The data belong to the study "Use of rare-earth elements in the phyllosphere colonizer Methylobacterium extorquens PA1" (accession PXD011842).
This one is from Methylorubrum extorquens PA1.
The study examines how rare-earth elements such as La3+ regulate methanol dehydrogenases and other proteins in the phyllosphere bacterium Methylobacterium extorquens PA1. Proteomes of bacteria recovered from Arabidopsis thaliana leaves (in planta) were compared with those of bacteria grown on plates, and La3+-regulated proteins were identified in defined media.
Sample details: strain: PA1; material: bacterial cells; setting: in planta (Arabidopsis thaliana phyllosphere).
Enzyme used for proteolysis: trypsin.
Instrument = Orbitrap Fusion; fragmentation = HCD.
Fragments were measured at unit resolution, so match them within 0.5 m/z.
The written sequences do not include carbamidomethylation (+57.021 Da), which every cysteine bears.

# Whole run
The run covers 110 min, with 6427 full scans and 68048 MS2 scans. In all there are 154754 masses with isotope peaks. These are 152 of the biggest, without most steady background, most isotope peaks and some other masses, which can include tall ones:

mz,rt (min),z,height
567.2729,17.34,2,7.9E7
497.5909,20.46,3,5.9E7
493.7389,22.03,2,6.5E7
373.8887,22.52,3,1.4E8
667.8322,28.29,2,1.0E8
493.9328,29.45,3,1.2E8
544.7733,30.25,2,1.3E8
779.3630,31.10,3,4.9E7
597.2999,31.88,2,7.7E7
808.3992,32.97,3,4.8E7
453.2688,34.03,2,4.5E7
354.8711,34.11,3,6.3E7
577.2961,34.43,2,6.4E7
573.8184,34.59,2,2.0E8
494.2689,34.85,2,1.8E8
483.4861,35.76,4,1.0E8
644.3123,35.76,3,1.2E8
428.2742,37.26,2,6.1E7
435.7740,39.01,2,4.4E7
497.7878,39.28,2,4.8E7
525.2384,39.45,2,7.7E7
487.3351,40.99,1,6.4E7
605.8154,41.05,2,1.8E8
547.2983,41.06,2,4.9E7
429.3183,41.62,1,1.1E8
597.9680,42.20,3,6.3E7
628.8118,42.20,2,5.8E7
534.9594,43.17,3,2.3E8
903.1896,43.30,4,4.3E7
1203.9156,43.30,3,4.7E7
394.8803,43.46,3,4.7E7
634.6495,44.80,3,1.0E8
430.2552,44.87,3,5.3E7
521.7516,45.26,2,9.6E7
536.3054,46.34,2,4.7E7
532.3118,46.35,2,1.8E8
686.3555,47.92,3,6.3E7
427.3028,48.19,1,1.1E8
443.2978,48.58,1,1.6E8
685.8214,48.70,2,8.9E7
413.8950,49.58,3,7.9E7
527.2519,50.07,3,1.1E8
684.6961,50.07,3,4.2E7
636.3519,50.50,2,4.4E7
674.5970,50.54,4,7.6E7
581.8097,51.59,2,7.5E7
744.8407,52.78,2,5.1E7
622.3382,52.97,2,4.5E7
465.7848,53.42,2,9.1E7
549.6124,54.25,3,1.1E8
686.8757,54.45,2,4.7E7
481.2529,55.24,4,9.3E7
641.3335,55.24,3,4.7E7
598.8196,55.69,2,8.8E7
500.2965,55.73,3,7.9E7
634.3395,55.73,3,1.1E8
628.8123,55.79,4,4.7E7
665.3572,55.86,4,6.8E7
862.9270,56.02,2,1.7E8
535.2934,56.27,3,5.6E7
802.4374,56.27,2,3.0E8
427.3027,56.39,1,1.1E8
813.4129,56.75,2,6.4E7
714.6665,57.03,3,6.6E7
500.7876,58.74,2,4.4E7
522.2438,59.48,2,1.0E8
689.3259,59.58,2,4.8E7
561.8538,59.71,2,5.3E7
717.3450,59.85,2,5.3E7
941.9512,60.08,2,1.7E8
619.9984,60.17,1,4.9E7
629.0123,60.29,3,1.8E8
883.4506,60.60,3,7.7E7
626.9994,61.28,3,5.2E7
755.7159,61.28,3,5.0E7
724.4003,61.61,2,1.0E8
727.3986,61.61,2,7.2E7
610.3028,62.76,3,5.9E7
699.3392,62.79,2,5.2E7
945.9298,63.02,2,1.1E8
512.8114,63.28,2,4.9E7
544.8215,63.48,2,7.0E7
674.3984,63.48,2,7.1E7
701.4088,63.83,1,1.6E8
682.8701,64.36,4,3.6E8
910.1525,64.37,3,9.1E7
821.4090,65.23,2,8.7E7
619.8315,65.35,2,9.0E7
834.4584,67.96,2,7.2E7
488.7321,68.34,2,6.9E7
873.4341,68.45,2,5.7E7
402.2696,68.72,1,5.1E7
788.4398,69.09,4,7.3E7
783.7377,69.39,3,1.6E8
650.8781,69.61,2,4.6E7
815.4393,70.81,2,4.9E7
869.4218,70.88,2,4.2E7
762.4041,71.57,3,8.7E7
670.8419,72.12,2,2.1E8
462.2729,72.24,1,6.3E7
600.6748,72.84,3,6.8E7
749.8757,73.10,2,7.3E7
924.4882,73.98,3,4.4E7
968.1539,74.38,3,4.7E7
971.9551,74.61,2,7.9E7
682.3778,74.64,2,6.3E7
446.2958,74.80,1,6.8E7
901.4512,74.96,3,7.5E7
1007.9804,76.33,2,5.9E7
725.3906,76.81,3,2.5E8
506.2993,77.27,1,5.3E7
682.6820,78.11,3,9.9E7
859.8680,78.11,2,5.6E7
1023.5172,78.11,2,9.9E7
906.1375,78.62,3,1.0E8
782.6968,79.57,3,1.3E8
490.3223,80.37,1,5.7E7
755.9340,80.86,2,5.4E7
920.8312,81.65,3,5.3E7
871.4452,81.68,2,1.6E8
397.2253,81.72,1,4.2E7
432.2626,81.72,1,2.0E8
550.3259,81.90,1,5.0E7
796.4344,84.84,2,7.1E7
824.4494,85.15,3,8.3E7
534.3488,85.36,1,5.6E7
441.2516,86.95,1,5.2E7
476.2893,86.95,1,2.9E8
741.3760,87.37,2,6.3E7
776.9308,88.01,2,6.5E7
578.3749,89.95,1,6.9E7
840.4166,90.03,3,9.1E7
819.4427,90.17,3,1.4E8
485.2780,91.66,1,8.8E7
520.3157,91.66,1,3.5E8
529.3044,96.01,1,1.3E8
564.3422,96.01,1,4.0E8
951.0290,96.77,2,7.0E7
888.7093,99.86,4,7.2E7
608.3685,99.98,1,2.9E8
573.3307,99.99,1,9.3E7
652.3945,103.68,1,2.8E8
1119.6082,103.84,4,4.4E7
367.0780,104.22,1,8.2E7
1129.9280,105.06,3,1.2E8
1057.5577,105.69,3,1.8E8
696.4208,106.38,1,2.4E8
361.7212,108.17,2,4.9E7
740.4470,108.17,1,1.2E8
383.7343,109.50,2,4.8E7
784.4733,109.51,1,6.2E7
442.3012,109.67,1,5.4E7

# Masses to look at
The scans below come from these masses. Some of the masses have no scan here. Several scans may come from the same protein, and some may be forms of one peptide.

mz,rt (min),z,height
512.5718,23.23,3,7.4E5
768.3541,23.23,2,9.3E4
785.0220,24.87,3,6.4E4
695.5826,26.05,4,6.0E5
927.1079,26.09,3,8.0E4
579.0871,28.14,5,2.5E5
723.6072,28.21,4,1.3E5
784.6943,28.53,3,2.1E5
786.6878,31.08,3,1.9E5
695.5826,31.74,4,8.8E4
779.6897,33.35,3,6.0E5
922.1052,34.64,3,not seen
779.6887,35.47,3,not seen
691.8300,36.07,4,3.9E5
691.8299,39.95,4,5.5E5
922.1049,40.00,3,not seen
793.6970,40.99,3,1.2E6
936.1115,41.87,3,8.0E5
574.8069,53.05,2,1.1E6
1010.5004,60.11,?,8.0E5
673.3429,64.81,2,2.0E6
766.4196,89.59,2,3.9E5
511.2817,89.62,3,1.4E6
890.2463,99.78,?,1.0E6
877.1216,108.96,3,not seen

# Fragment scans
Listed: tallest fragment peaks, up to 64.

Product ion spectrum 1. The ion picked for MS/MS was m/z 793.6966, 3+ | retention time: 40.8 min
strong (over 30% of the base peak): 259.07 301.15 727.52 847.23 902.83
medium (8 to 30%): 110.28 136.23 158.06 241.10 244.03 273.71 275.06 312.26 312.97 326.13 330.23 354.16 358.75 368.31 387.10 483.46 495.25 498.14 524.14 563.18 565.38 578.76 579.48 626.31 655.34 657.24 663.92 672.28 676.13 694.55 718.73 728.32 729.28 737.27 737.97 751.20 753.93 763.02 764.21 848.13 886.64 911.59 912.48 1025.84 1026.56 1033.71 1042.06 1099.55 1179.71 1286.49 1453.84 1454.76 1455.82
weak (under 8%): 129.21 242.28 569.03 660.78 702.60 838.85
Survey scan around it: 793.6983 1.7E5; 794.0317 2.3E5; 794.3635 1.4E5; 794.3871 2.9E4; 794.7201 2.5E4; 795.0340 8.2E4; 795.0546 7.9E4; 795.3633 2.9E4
Proposed sequence: [+43.0058]-NTAGGDQPAAPGTVGAMNAAGHDQK - possible, 40%; or something else - possible, 60%
From: Exopolysaccharide production protein YjbE (BK022_15175, A0A1S1P7Y3, Methylorubrum extorquens), if the peptide is right
Fragment annotation:
| m/z | ion |
|---|---|
| 110.28 | imm(H) |
| 129.21 | y(1)-H2O |
| 158.06 | b(1) |
| 241.10 | b(2)-H2O |
| 259.07 | b(2) |
| 275.06 | y(2) |
| 312.26 | b(3)-H2O |
| 330.23 | b(3) |
| 387.10 | b(4) |
| 565.38 | y(18)(3+) |
| 655.34 | y(6) |
| 727.52 | y(15)(2+) |
| 753.93 | y(16)-H2O(2+) |
| 763.02 | y(16)(2+) |
| 838.85 | y(18)-NH3(2+) |
| 847.23 | y(18)(2+) |
| 1025.84 | y(22)(2+) |
| 1099.55 | y(11) |
| 1453.84 | y(15) |
| 1454.76 | y(15) M+1 |

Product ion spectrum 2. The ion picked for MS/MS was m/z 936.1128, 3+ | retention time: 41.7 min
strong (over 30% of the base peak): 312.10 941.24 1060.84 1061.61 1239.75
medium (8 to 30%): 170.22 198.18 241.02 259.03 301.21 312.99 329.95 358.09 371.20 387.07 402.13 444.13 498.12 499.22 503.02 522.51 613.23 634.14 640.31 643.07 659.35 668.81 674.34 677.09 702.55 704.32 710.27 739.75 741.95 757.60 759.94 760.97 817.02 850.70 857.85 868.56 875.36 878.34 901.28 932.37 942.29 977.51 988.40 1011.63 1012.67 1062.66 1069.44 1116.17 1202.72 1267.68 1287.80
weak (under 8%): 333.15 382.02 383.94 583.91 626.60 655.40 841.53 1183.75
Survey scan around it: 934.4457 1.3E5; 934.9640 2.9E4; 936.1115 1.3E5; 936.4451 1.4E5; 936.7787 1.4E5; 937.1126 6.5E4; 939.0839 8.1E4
Proposed sequence: [+43.0058]-NTAGGDQPAAPGTVGAMNAAGHDQKLGEK - possible, 40%; or something else - possible, 60%
From: Exopolysaccharide production protein YjbE (BK022_15175, A0A1S1P7Y3, Methylorubrum extorquens), if the peptide is right
Fragment annotation:
| m/z | ion |
|---|---|
| 241.02 | b(2)-H2O |
| 259.03 | b(2) |
| 312.10 | b(3)-H2O |
| 329.95 | b(3) |
| 333.15 | y(3) |
| 387.07 | b(4) |
| 444.13 | b(5) |
| 702.55 | y(6) |
| 941.24 | y(19)(2+) |
| 1011.63 | y(9) |
| 1012.67 | y(9) M+1 |
| 1060.84 | y(22)(2+) |
| 1267.68 | y(12) |

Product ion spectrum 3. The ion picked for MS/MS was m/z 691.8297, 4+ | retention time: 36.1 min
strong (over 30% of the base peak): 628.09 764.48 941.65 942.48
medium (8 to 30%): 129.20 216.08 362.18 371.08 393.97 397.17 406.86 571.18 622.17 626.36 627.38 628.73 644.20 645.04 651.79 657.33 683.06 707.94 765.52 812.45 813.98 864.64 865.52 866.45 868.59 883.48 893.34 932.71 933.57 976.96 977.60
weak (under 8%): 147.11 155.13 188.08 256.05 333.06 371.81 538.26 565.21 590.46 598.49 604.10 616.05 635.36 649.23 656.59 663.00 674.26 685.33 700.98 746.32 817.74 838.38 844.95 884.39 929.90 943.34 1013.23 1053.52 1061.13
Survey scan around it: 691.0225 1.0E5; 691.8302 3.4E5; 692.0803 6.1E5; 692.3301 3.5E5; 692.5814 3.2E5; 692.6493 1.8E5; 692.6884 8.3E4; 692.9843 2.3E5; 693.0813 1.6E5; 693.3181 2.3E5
Proposed sequence: NTAGGDQPAAPGTVGAMN[+0.9840]AAGHDQKLGEK - likely, 65%; or NTAGGDQPAAPGTVGAMNAAGHDQ[+0.9840]KLGEK - unlikely, 10%; or something else - unlikely, 25%
From: Exopolysaccharide production protein YjbE (BK022_15175, A0A1S1P7Y3, Methylorubrum extorquens), if the peptide is right
Fragment annotation, assuming the first:
| m/z | ion |
|---|---|
| 129.20 | y(1)-H2O |
| 147.11 | y(1) |
| 188.08 | a(2) |
| 216.08 | b(2) |
| 333.06 | y(3) |
| 406.86 | b(9)(2+) |
| 628.09 | y(19)(3+) |
| 644.20 | b(7) |
| 645.04 | b(7) M+1 |
| 651.79 | y(20)(3+) |
| 685.33 | y(6)-NH3 |
| 707.94 | y(22)(3+) |
| 764.48 | y(15)(2+) |
| 812.45 | b(9) |
| 813.98 | y(16)(2+) |
| 864.64 | y(17)(2+) |
| 866.45 | b(10)-NH3 |
| 868.59 | b(20)-H2O(2+) |
| 883.48 | b(10) |
| 884.39 | b(10) M+1 |
| 893.34 | y(18)(2+) |
| 941.65 | y(19)(2+) |
| 976.96 | y(20)(2+) |
| 1061.13 | y(22)(2+) |

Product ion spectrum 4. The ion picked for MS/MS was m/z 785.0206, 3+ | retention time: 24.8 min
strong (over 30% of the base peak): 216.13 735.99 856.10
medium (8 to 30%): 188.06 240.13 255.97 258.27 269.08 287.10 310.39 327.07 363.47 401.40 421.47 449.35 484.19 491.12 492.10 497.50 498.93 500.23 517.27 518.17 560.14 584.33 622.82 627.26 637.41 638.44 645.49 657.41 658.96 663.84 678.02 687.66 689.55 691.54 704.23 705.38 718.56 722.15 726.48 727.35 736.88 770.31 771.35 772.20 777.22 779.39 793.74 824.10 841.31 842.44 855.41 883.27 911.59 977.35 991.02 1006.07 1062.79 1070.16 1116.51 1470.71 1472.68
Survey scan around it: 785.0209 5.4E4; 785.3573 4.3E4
Proposed sequence: NTAGGDQPAAPGTVGAM[+15.9949]N[+0.9840]AAGHDQK - probable, 90%
From: Exopolysaccharide production protein YjbE (BK022_15175, A0A1S1P7Y3, Methylorubrum extorquens)
Fragment annotation:
| m/z | ion |
|---|---|
| 188.06 | a(2) |
| 216.13 | b(2) |
| 258.27 | y(2)-NH3 |
| 269.08 | b(3)-H2O |
| 287.10 | b(3) |
| 327.07 | b(4)-NH3 |
| 401.40 | b(5) |
| 421.47 | y(8)(2+) |
| 491.12 | y(15)(3+) or b(11)(2+) |
| 584.33 | y(5) |
| 627.26 | b(7)-NH3 |
| 637.41 | y(6)-H2O |
| 658.96 | y(13)(2+) |
| 687.66 | y(14)(2+) |
| 726.48 | y(7) |
| 727.35 | y(7) M+1 |
| 735.99 | y(15)(2+) |
| 771.35 | y(16)(2+) |
| 779.39 | parent-H2O(3+) |
| 841.31 | y(8) |
| 855.41 | y(18)(2+) or a(10) |
| 883.27 | b(10) |
| 977.35 | y(20)(2+) |
| 1116.51 | y(11) |
| 1470.71 | y(15) |

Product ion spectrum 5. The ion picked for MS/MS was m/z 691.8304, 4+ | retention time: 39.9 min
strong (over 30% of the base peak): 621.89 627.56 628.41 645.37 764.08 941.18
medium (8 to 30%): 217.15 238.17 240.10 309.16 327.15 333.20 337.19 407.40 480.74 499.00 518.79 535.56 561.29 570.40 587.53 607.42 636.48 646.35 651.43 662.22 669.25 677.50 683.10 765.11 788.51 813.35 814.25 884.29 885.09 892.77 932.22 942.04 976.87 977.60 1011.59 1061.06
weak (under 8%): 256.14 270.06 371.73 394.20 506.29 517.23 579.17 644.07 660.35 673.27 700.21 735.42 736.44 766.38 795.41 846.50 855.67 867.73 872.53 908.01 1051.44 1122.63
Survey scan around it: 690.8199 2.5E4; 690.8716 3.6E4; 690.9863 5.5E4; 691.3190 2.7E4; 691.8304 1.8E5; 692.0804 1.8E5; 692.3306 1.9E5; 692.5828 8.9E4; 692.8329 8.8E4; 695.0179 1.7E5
Proposed sequence: N[+0.9840]TAGGDQPAAPGTVGAMNAAGHDQKLGEK - probable, 85%; or something else - unlikely, 15%
From: Exopolysaccharide production protein YjbE (BK022_15175, A0A1S1P7Y3, Methylorubrum extorquens)
Fragment annotation:
| m/z | ion |
|---|---|
| 217.15 | b(2) |
| 270.06 | b(3)-H2O |
| 327.15 | b(4)-H2O |
| 333.20 | y(3) |
| 506.29 | y(9)(2+) |
| 517.23 | b(6) |
| 621.89 | y(19)-H2O(3+) |
| 645.37 | b(7) |
| 646.35 | b(7) M+1 |
| 651.43 | y(20)(3+) |
| 735.42 | y(14)(2+) |
| 764.08 | y(15)(2+) |
| 788.51 | y(24)(3+) |
| 795.41 | b(9)-H2O |
| 813.35 | b(9) or y(16)(2+) |
| 884.29 | b(10) |
| 892.77 | y(18)(2+) |
| 932.22 | y(19)-H2O(2+) |
| 941.18 | y(19)(2+) |
| 976.87 | y(20)(2+) |
| 1011.59 | y(9) |
| 1122.63 | b(13)-NH3 |

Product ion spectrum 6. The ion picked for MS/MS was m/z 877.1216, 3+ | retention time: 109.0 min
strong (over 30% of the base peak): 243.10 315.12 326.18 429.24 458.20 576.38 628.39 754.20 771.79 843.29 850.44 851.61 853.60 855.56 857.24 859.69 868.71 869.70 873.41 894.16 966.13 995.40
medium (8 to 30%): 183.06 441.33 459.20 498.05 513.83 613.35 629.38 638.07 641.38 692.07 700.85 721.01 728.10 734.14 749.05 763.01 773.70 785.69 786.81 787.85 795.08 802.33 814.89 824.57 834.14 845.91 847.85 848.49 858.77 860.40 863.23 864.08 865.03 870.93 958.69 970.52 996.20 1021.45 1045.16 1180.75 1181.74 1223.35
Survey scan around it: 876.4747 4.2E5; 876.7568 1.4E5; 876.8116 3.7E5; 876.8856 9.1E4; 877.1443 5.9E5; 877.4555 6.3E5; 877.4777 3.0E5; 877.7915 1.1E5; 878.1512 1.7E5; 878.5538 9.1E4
Proposed sequence: no confident match

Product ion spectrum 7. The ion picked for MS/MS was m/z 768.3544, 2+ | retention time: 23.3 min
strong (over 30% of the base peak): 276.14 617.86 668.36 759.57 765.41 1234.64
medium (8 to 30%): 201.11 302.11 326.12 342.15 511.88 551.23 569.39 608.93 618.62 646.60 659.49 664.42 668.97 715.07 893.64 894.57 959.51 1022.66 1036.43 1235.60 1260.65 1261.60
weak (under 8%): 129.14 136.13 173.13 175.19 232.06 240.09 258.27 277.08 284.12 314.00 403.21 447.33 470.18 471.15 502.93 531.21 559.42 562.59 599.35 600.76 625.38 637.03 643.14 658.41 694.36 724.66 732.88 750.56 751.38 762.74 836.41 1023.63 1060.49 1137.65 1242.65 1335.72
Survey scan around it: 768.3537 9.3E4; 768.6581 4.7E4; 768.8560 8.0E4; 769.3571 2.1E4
Proposed sequence: AETPDEKTICDTR - confident, 99%
From: Lysozyme inhibitor LprI-like N-terminal domain-containing protein (KEC54_08655, A0A2N9AUT8, Methylorubrum extorquens)
Fragment annotation:
| m/z | ion |
|---|---|
| 173.13 | a(2) |
| 175.19 | y(1) |
| 201.11 | b(2) |
| 258.27 | y(2)-H2O |
| 276.14 | y(2) |
| 284.12 | b(3)-H2O |
| 302.11 | b(3) |
| 447.33 | y(7)(2+) |
| 511.88 | y(8)(2+) |
| 551.23 | y(4) |
| 569.39 | y(9)(2+) |
| 608.93 | y(10)-H2O(2+) |
| 617.86 | y(10)(2+) |
| 625.38 | b(6)-H2O |
| 643.14 | b(6) |
| 659.49 | y(11)-H2O(2+) |
| 664.42 | y(5) |
| 668.36 | y(11)(2+) |
| 732.88 | y(12)(2+) |
| 759.57 | parent-H2O(2+) |
| 765.41 | y(6) |
| 893.64 | y(7) |
| 894.57 | y(7) M+1 |
| 1022.66 | y(8) |
| 1023.63 | y(8) M+1 |
| 1137.65 | y(9) |
| 1234.64 | y(10) |
| 1235.60 | y(10) M+1 |
| 1242.65 | b(11)-H2O |
| 1260.65 | b(11) |
| 1261.60 | b(11) M+1 |
| 1335.72 | y(11) |

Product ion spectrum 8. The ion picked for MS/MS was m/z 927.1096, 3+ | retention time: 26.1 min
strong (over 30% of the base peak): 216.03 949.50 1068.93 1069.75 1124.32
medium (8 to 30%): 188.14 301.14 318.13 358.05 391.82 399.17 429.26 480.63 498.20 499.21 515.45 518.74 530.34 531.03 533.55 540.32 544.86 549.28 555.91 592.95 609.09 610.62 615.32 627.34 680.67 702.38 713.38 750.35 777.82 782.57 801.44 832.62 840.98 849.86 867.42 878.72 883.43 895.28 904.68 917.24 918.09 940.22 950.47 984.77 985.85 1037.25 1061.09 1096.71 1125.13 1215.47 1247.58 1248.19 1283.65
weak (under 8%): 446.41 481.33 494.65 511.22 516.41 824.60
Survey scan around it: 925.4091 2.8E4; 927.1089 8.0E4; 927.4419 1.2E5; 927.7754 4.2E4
Compared with scan 4, this peptide measures about 426.27 Da heavier. Recurring here: that scan's b(2) and b(10). Shifted by that mass, divided by the ion's charge: that scan's y(16)(2+) to 984.77 (y(20)(2+) here).
Proposed sequence: NTAGGDQPAAPGTVGAM[+15.9949]NAAGHDQKLGEK - probable, 90%
From: Exopolysaccharide production protein YjbE (BK022_15175, A0A1S1P7Y3, Methylorubrum extorquens)
Fragment annotation:
| m/z | ion |
|---|---|
| 188.14 | a(2) |
| 216.03 | b(2) |
| 429.26 | y(4)-NH3 |
| 446.41 | y(4) |
| 498.20 | b(6)-H2O |
| 702.38 | y(6) |
| 883.43 | b(10) |
| 984.77 | y(20)(2+) |
| 1037.25 | b(12) |
| 1068.93 | y(22)(2+) |
| 1247.58 | y(26)(2+) |

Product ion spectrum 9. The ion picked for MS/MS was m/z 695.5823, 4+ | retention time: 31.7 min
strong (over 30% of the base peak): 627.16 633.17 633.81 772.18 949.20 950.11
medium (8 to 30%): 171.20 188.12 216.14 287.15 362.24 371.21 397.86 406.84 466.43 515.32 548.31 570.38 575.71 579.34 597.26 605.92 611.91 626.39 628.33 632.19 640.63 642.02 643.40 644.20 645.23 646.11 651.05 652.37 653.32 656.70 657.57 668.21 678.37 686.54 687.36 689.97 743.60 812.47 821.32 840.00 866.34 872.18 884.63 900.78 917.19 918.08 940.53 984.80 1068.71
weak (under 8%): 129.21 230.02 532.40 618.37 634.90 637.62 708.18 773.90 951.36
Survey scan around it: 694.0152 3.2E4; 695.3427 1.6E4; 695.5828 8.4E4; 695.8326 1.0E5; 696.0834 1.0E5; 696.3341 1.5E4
Same neutral mass as scan 8, at another charge, but 6 min later. Shared peaks include that scan's b(2), y(20)(2+) and y(22)(2+).
Proposed sequence: NTAGGDQPAAPGTVGAM[+15.9949]NAAGHDQKLGEK - probable, 90%
From: Exopolysaccharide production protein YjbE (BK022_15175, A0A1S1P7Y3, Methylorubrum extorquens)
Fragment annotation:
| m/z | ion |
|---|---|
| 129.21 | y(1)-H2O |
| 188.12 | a(2) |
| 216.14 | b(2) |
| 287.15 | b(3) |
| 627.16 | b(7)-NH3 or y(19)-H2O(3+) |
| 633.17 | y(19)(3+) |
| 644.20 | b(7) |
| 645.23 | b(7) M+1 |
| 708.18 | y(13)(2+) |
| 743.60 | y(14)(2+) |
| 772.18 | y(15)(2+) |
| 812.47 | b(9) or y(16)-H2O(2+) |
| 821.32 | y(16)(2+) |
| 866.34 | b(10)-NH3 |
| 872.18 | y(17)(2+) |
| 900.78 | y(18)(2+) |
| 949.20 | y(19)(2+) |
| 984.80 | y(20)(2+) |
| 1068.71 | y(22)(2+) |

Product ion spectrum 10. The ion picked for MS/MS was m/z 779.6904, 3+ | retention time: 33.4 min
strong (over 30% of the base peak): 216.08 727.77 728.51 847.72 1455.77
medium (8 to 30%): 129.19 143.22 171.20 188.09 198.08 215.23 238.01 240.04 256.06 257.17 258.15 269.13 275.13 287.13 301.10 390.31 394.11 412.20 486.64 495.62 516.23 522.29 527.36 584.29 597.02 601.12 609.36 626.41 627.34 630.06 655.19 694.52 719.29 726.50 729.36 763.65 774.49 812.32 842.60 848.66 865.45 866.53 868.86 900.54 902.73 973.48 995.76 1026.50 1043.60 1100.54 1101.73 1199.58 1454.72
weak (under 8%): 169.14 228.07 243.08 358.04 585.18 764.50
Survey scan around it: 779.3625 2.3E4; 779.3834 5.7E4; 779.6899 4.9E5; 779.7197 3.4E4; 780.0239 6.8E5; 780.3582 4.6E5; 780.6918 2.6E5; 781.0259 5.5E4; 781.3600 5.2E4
Compared with scan 4, the neutral mass is about 15.99 Da lighter. Recurring here: that scan's b(2), b(3), y(5) and y(7). Moved by the same mass, divided by the ion's charge: scan 4's y(11) to 1100.54, y(15) to 1454.72, y(15)(2+) to 727.77, y(16)(2+) to 763.65.
Proposed sequence: NTAGGDQPAAPGTVGAMN[+0.9840]AAGHDQK - probable, 95%
From: Exopolysaccharide production protein YjbE (BK022_15175, A0A1S1P7Y3, Methylorubrum extorquens)
Fragment annotation:
| m/z | ion |
|---|---|
| 188.09 | a(2) |
| 198.08 | b(2)-H2O |
| 216.08 | b(2) |
| 269.13 | b(3)-H2O |
| 275.13 | y(2) |
| 287.13 | b(3) |
| 390.31 | y(3) |
| 516.23 | b(6) |
| 522.29 | y(10)(2+) |
| 527.36 | y(4) |
| 584.29 | y(5) |
| 726.50 | y(7) |
| 727.77 | y(15)(2+) |
| 763.65 | y(16)(2+) |
| 812.32 | b(9) |
| 847.72 | y(18)(2+) |
| 865.45 | b(10)-H2O |
| 1043.60 | y(10) |
| 1100.54 | y(11) |
| 1101.73 | y(11) M+1 |
| 1199.58 | y(12) |
| 1454.72 | y(15) |

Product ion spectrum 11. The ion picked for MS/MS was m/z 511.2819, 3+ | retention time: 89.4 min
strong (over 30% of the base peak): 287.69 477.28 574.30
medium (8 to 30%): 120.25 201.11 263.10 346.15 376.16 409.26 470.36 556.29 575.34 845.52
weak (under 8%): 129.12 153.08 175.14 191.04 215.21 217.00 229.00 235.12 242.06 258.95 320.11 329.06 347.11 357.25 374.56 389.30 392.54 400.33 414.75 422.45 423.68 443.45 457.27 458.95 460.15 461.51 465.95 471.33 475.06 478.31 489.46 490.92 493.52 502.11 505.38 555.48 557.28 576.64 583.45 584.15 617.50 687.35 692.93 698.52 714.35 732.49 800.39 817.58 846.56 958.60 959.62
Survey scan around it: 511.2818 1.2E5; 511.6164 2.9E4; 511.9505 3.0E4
Proposed sequence: FDILKDLLPMGNR - confident, 99%
From: Lysozyme inhibitor LprI-like N-terminal domain-containing protein (KEC54_08655, A0A2N9AUT8, Methylorubrum extorquens)
Fragment annotation:
| m/z | ion |
|---|---|
| 175.14 | y(1) |
| 235.12 | a(2) |
| 263.10 | b(2) |
| 287.69 | y(5)(2+) |
| 346.15 | y(3) |
| 376.16 | b(3) |
| 477.28 | y(4) |
| 478.31 | y(4) M+1 |
| 556.29 | y(5)-H2O |
| 574.30 | y(5) |
| 575.34 | y(5) M+1 |
| 617.50 | b(5) |
| 687.35 | y(6) |
| 692.93 | y(12)(2+) |
| 732.49 | b(6) |
| 800.39 | y(7) |
| 845.52 | b(7) |
| 846.56 | b(7) M+1 |
| 958.60 | b(8) |
| 959.62 | b(8) M+1 |

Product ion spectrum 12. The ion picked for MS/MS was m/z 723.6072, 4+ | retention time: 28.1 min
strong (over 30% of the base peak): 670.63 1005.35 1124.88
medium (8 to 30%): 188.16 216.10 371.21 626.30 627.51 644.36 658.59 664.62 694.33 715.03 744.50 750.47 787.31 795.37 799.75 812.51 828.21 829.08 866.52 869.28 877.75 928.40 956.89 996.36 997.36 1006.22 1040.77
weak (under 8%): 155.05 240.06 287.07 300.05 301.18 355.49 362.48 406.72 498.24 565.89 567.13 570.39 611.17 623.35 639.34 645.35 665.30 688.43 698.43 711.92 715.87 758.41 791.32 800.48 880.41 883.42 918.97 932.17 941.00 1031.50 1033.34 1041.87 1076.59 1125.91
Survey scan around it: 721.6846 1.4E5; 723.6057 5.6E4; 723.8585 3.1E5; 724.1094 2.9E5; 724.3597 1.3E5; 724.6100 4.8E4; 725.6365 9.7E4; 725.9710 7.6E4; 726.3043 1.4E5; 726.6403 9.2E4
Against scan 8, the neutral mass is about 112.09 Da heavier. Shared peaks include that scan's b(2) and b(10). Moved by the same mass, divided by the ion's charge: that scan's y(20)(2+) to 1040.77 (y(21)(2+) here), y(22)(2+) to 1124.88 (y(23)(2+) here).
Proposed sequence: NTAGGDQPAAPGTVGAMNAAGHDQKLGEKK - probable, 90%
From: Exopolysaccharide production protein YjbE (BK022_15175, A0A1S1P7Y3, Methylorubrum extorquens)
Fragment annotation:
| m/z | ion |
|---|---|
| 188.16 | a(2) |
| 216.10 | b(2) |
| 287.07 | b(3) |
| 371.21 | b(8)(2+) |
| 498.24 | b(6)-H2O |
| 626.30 | b(7)-H2O |
| 644.36 | b(7) |
| 645.35 | b(7) M+1 |
| 670.63 | y(20)(3+) |
| 694.33 | y(21)(3+) |
| 698.43 | y(13)(2+) |
| 795.37 | b(9)-NH3 |
| 799.75 | y(15)(2+) |
| 812.51 | y(7)-H2O or b(9) |
| 828.21 | y(16)(2+) |
| 869.28 | y(27)(3+) or y(17)-NH3(2+) |
| 877.75 | y(17)(2+) |
| 883.42 | b(10) |
| 928.40 | y(18)(2+) or y(8)-NH3 |
| 956.89 | y(19)(2+) |
| 1005.35 | y(20)(2+) |
| 1040.77 | y(21)(2+) |
| 1124.88 | y(23)(2+) |

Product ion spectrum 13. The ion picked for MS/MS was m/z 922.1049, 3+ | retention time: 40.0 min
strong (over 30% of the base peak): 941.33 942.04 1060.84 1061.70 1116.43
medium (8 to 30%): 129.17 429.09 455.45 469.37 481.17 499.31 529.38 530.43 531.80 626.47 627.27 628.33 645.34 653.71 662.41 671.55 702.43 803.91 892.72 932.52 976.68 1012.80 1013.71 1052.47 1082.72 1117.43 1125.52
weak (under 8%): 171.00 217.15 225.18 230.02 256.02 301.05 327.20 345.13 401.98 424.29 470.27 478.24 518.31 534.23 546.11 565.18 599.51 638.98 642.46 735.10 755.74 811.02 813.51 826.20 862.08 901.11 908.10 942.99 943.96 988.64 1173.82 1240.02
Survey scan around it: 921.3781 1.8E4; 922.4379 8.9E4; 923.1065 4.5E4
Same neutral mass as scan 5, in a different charge state and at about the same time. Recurring here: scan 5's b(2), b(7), y(18)(2+), y(19)(2+) and y(20)(2+).
Proposed sequence: N[+0.9840]TAGGDQPAAPGTVGAMNAAGHDQKLGEK - probable, 85%; or something else - unlikely, 15%
From: Exopolysaccharide production protein YjbE (BK022_15175, A0A1S1P7Y3, Methylorubrum extorquens)
Fragment annotation:
| m/z | ion |
|---|---|
| 129.17 | y(1)-H2O |
| 217.15 | b(2) |
| 327.20 | b(4)-H2O |
| 345.13 | b(4) |
| 401.98 | b(5) |
| 429.09 | y(4)-NH3 |
| 499.31 | b(6)-H2O |
| 627.27 | b(7)-H2O |
| 645.34 | b(7) |
| 702.43 | y(6) |
| 892.72 | y(18)(2+) |
| 941.33 | y(19)(2+) |
| 976.68 | y(20)(2+) |
| 1060.84 | y(22)(2+) |
| 1082.72 | y(10) |

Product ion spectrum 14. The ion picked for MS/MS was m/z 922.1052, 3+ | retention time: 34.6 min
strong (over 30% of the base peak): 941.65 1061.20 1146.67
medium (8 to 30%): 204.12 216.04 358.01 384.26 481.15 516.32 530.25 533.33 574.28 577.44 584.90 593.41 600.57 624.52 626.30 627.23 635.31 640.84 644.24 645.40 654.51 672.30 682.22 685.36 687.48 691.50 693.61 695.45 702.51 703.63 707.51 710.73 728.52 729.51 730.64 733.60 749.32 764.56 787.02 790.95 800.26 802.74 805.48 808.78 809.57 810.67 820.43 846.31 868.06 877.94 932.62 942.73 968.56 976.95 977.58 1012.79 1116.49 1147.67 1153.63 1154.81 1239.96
Same precursor as scan 13, but 5 min earlier. A modification may sit on another residue here, which would move the fragments between the two sites. Recurring here: scan 13's y(6), y(19)(2+), y(20)(2+) and y(22)(2+).
Proposed sequence: NTAGGDQPAAPGTVGAMN[+0.9840]AAGHDQKLGEK - likely, 80%; or NTAGGDQPAAPGTVGAMNAAGHDQ[+0.9840]KLGEK - unlikely, 5%; or something else - unlikely, 15%
From: Exopolysaccharide production protein YjbE (BK022_15175, A0A1S1P7Y3, Methylorubrum extorquens)
Fragment annotation, assuming the first:
| m/z | ion |
|---|---|
| 216.04 | b(2) |
| 516.32 | b(6) |
| 574.28 | y(5) |
| 577.44 | y(11)(2+) |
| 626.30 | b(7)-H2O |
| 627.23 | b(7)-NH3 |
| 644.24 | b(7) |
| 685.36 | y(6)-NH3 |
| 702.51 | y(6) |
| 764.56 | y(15)(2+) |
| 941.65 | y(19)(2+) |
| 976.95 | y(20)(2+) |
| 1012.79 | y(21)(2+) |
| 1061.20 | y(22)(2+) |
| 1153.63 | y(11) |
| 1154.81 | y(11) M+1 |
| 1239.96 | y(26)(2+) |

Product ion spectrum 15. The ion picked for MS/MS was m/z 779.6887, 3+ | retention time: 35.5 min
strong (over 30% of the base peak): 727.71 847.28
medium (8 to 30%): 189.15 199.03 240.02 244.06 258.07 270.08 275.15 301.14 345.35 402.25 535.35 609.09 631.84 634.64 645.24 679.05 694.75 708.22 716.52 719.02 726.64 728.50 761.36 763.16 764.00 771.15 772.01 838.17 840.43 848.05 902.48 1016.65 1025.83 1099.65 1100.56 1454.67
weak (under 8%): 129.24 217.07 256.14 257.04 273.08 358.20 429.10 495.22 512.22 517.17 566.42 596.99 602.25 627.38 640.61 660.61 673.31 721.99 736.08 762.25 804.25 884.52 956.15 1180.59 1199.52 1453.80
The same precursor as scan 10, but 2 min later. A modification may sit on another residue here, which would move the fragments between the two sites. Shared peaks include scan 10's y(2), y(7), y(15)(2+), y(16)(2+) and y(18)(2+).
Proposed sequence: N[+0.9840]TAGGDQPAAPGTVGAMNAAGHDQK - confident, 98%
From: Exopolysaccharide production protein YjbE (BK022_15175, A0A1S1P7Y3, Methylorubrum extorquens)
Fragment annotation:
| m/z | ion |
|---|---|
| 129.24 | y(1)-H2O |
| 189.15 | a(2) |
| 199.03 | b(2)-H2O |
| 217.07 | b(2) |
| 270.08 | b(3)-H2O |
| 275.15 | y(2) |
| 345.35 | b(4) |
| 402.25 | b(5) |
| 517.17 | b(6) |
| 566.42 | y(5)-H2O |
| 627.38 | b(7)-H2O |
| 645.24 | b(7) |
| 679.05 | y(14)(2+) |
| 726.64 | y(7) |
| 727.71 | y(15)(2+) |
| 763.16 | y(16)(2+) |
| 838.17 | y(18)-H2O(2+) |
| 840.43 | y(8) |
| 847.28 | y(18)(2+) |
| 884.52 | b(10) |
| 1016.65 | y(22)-H2O(2+) |
| 1025.83 | y(22)(2+) |
| 1099.65 | y(11) |
| 1100.56 | y(11) M+1 |
| 1180.59 | y(12)-H2O |
| 1453.80 | y(15) |

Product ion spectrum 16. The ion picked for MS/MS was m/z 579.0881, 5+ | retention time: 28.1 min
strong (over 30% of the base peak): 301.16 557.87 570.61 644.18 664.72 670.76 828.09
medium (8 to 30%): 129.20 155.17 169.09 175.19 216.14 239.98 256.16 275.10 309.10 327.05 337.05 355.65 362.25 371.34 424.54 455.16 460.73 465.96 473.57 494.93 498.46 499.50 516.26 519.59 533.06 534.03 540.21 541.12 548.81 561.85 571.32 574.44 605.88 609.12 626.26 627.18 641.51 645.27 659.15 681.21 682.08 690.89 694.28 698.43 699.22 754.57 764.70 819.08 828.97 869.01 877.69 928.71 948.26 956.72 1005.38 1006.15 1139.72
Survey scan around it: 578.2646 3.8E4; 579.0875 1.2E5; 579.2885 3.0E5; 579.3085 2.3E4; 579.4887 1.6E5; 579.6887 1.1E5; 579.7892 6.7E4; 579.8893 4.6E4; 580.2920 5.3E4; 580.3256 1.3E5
Same neutral mass as scan 12, at another charge and at about the same time. The peaks in common include scan 12's b(7), y(13)(2+), y(16)(2+), y(17)(2+), y(19)(2+), y(20)(2+), y(20)(3+) and y(21)(3+).
Proposed sequence: NTAGGDQPAAPGTVGAMNAAGHDQKLGEKK - confident, 99%
From: Exopolysaccharide production protein YjbE (BK022_15175, A0A1S1P7Y3, Methylorubrum extorquens)
Fragment annotation:
| m/z | ion |
|---|---|
| 129.20 | y(1)-H2O |
| 216.14 | b(2) |
| 275.10 | y(2) |
| 473.57 | y(8)(2+) |
| 516.26 | b(6) |
| 570.61 | y(10)(2+) |
| 574.44 | y(5) |
| 626.26 | b(7)-H2O |
| 641.51 | y(12)(2+) |
| 644.18 | b(7) |
| 645.27 | b(7) M+1 |
| 670.76 | y(20)(3+) |
| 694.28 | y(21)(3+) |
| 698.43 | y(13)(2+) |
| 828.09 | y(16)(2+) |
| 877.69 | y(17)(2+) |
| 956.72 | y(19)(2+) |
| 1005.38 | y(20)(2+) |
| 1139.72 | y(10) |

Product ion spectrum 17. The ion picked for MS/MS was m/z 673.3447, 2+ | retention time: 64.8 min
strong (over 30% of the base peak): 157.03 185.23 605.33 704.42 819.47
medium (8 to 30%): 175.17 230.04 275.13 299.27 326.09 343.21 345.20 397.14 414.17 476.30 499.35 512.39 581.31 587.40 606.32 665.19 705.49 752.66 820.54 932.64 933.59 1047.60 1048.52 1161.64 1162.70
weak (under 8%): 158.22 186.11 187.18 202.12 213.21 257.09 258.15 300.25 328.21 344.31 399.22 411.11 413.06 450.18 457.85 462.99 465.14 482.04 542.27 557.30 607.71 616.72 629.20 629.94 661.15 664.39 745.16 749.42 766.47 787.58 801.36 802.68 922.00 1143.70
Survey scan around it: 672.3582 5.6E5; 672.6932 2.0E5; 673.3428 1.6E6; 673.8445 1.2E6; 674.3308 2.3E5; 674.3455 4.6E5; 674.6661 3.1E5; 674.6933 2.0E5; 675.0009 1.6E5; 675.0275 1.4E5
Proposed sequence: ALNDLDVEMAVR - confident, 99%
From: Lysozyme inhibitor LprI-like N-terminal domain-containing protein (KEC54_08655, A0A2N9AUT8, Methylorubrum extorquens)
Fragment annotation:
| m/z | ion |
|---|---|
| 157.03 | a(2) or y(1)-H2O |
| 175.17 | y(1) |
| 185.23 | b(2) |
| 299.27 | b(3) |
| 328.21 | y(3)-NH3 |
| 345.20 | y(3) |
| 397.14 | b(4)-NH3 |
| 414.17 | b(4) |
| 476.30 | y(4) |
| 499.35 | a(5) |
| 581.31 | y(10)(2+) |
| 587.40 | y(5)-H2O |
| 605.33 | y(5) |
| 606.32 | y(5) M+1 |
| 664.39 | parent-H2O(2+) |
| 665.19 | parent-NH3(2+) |
| 704.42 | y(6) |
| 705.49 | y(6) M+1 |
| 801.36 | y(7)-H2O |
| 819.47 | y(7) |
| 820.54 | y(7) M+1 |
| 932.64 | y(8) |
| 933.59 | y(8) M+1 |
| 1047.60 | y(9) |
| 1048.52 | y(9) M+1 |
| 1161.64 | y(10) |
| 1162.70 | y(10) M+1 |

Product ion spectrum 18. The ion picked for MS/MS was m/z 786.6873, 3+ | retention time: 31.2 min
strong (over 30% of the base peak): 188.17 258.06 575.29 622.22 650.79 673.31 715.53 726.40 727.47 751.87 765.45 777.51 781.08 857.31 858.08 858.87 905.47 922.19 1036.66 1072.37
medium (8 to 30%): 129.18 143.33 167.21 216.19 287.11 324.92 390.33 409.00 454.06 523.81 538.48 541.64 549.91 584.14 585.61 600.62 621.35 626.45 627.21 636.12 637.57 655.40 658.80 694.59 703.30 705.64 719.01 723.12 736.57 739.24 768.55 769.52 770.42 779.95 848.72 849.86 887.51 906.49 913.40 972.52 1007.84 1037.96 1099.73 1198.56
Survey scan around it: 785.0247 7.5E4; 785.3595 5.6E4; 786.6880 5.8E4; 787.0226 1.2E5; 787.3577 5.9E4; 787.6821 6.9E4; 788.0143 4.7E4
Against scan 10, this peptide measures about 20.99 Da heavier. Recurring here: scan 10's b(2), b(3), y(3), y(5) and y(7).
Proposed sequence: NTAGGDQPAAPGTVGAMNAAGHDQK + a sodium ion in place of a proton (+21.982 Da) (site open) - probable, 90%
From: Exopolysaccharide production protein YjbE (BK022_15175, A0A1S1P7Y3, Methylorubrum extorquens)
Fragment annotation:
| m/z | ion |
|---|---|
| 129.18 | y(1)-H2O |
| 188.17 | a(2) |
| 216.19 | b(2) |
| 287.11 | b(3) |
| 390.33 | y(3) |
| 584.14 | y(5) |
| 621.35 | b(14)-H2O(2+) |
| 650.79 | y(13)(2+) |
| 655.40 | y(6) |
| 658.80 | b(15)(2+) |
| 694.59 | b(16)(2+) |
| 726.40 | y(7) |
| 781.08 | parent-H2O(3+) |
| 905.47 | b(10) |
| 906.49 | b(10) M+1 |
| 1007.84 | y(21)(2+) |
| 1036.66 | y(22)(2+) |
| 1072.37 | y(23)(2+) |
| 1099.73 | y(11) |
| 1198.56 | y(12) |

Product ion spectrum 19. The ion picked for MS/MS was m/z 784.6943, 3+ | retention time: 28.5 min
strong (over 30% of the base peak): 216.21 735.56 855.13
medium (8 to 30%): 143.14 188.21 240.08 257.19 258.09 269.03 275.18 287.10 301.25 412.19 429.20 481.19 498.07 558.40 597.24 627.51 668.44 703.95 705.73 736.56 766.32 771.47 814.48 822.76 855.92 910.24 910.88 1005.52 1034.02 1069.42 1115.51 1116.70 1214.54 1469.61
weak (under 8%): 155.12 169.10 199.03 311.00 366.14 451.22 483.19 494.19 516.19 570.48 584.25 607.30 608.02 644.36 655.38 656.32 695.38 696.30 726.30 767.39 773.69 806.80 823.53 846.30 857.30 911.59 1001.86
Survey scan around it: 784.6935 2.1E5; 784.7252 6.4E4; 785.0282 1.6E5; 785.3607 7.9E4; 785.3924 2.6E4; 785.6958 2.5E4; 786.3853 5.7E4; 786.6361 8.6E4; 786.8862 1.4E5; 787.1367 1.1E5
Against scan 4, the neutral mass is about 0.98 Da lighter. Recurring here: scan 4's b(2), b(3), y(5) and y(15)(2+).
Proposed sequence: NTAGGDQPAAPGTVGAM[+15.9949]NAAGHDQK - confident, 98%
From: Exopolysaccharide production protein YjbE (BK022_15175, A0A1S1P7Y3, Methylorubrum extorquens)
Fragment annotation:
| m/z | ion |
|---|---|
| 188.21 | a(2) |
| 199.03 | b(2)-NH3 |
| 216.21 | b(2) |
| 257.19 | y(2)-H2O |
| 258.09 | y(2)-NH3 |
| 269.03 | b(3)-H2O |
| 275.18 | y(2) |
| 287.10 | b(3) |
| 494.19 | y(9)(2+) |
| 498.07 | b(6)-H2O |
| 516.19 | b(6) |
| 558.40 | y(11)(2+) |
| 584.25 | y(5) |
| 608.02 | y(12)(2+) |
| 644.36 | b(7) |
| 655.38 | y(6) |
| 735.56 | y(15)(2+) |
| 855.13 | y(18)(2+) |
| 1069.42 | y(23)(2+) |
| 1115.51 | y(11) |
| 1214.54 | y(12) |
| 1469.61 | y(15) |

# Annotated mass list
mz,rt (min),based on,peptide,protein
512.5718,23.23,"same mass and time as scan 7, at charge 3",AETPDEKTICDTR,Lysozyme inhibitor LprI-like N-terminal domain-containing protein (A0A2N9AUT8)
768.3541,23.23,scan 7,AETPDEKTICDTR,Lysozyme inhibitor LprI-like N-terminal domain-containing protein (A0A2N9AUT8)
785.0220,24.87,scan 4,NTAGGDQPAAPGTVGAM[+15.9949]N[+0.9840]AAGHDQK,Exopolysaccharide production protein YjbE (A0A1S1P7Y3)
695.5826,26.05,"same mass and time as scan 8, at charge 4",NTAGGDQPAAPGTVGAM[+15.9949]NAAGHDQKLGEK,Exopolysaccharide production protein YjbE (A0A1S1P7Y3)
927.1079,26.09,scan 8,NTAGGDQPAAPGTVGAM[+15.9949]NAAGHDQKLGEK,Exopolysaccharide production protein YjbE (A0A1S1P7Y3)
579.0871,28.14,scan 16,NTAGGDQPAAPGTVGAMNAAGHDQKLGEKK,Exopolysaccharide production protein YjbE (A0A1S1P7Y3)
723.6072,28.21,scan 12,NTAGGDQPAAPGTVGAMNAAGHDQKLGEKK,Exopolysaccharide production protein YjbE (A0A1S1P7Y3)
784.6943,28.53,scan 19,NTAGGDQPAAPGTVGAM[+15.9949]NAAGHDQK,Exopolysaccharide production protein YjbE (A0A1S1P7Y3)
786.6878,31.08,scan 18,"NTAGGDQPAAPGTVGAMNAAGHDQK, carrying a sodium ion in place of a proton (+21.982 Da) at an undetermined site",Exopolysaccharide production protein YjbE (A0A1S1P7Y3)
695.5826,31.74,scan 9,NTAGGDQPAAPGTVGAM[+15.9949]NAAGHDQKLGEK,Exopolysaccharide production protein YjbE (A0A1S1P7Y3)
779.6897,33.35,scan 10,NTAGGDQPAAPGTVGAMN[+0.9840]AAGHDQK,Exopolysaccharide production protein YjbE (A0A1S1P7Y3)
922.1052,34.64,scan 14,NTAGGDQPAAPGTVGAMN[+0.9840]AAGHDQKLGEK (site uncertain),Exopolysaccharide production protein YjbE (A0A1S1P7Y3)
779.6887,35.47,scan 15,N[+0.9840]TAGGDQPAAPGTVGAMNAAGHDQK,Exopolysaccharide production protein YjbE (A0A1S1P7Y3)
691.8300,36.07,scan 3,NTAGGDQPAAPGTVGAMN[+0.9840]AAGHDQKLGEK (uncertain),"Exopolysaccharide production protein YjbE (A0A1S1P7Y3), if the peptide is right"
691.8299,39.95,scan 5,N[+0.9840]TAGGDQPAAPGTVGAMNAAGHDQKLGEK,Exopolysaccharide production protein YjbE (A0A1S1P7Y3)
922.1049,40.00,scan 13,N[+0.9840]TAGGDQPAAPGTVGAMNAAGHDQKLGEK,Exopolysaccharide production protein YjbE (A0A1S1P7Y3)
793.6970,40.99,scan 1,[+43.0058]-NTAGGDQPAAPGTVGAMNAAGHDQK (only a guess),"Exopolysaccharide production protein YjbE (A0A1S1P7Y3), if the peptide is right"
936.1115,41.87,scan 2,[+43.0058]-NTAGGDQPAAPGTVGAMNAAGHDQKLGEK (only a guess),"Exopolysaccharide production protein YjbE (A0A1S1P7Y3), if the peptide is right"
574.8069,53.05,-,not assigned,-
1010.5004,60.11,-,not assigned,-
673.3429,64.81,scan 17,ALNDLDVEMAVR,Lysozyme inhibitor LprI-like N-terminal domain-containing protein (A0A2N9AUT8)
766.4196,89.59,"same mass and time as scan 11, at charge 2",FDILKDLLPMGNR,Lysozyme inhibitor LprI-like N-terminal domain-containing protein (A0A2N9AUT8)
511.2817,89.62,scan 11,FDILKDLLPMGNR,Lysozyme inhibitor LprI-like N-terminal domain-containing protein (A0A2N9AUT8)
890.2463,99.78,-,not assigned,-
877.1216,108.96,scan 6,not assigned,-

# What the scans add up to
- Scans 4, 5, 8, 9, 10, 12, 13, 14, 15, 16, 18 and 19: 3 peptides of Exopolysaccharide production protein YjbE (BK022_15175, A0A1S1P7Y3, Methylorubrum extorquens). These scans cover residues 94-123 of its 128 residues. Scans 1, 2 and 3 may belong here too.
- Scans 7, 11 and 17: 3 peptides of Lysozyme inhibitor LprI-like N-terminal domain-containing protein (KEC54_08655, A0A2N9AUT8, Methylorubrum extorquens). These scans cover residues 28-65 of its 113 residues.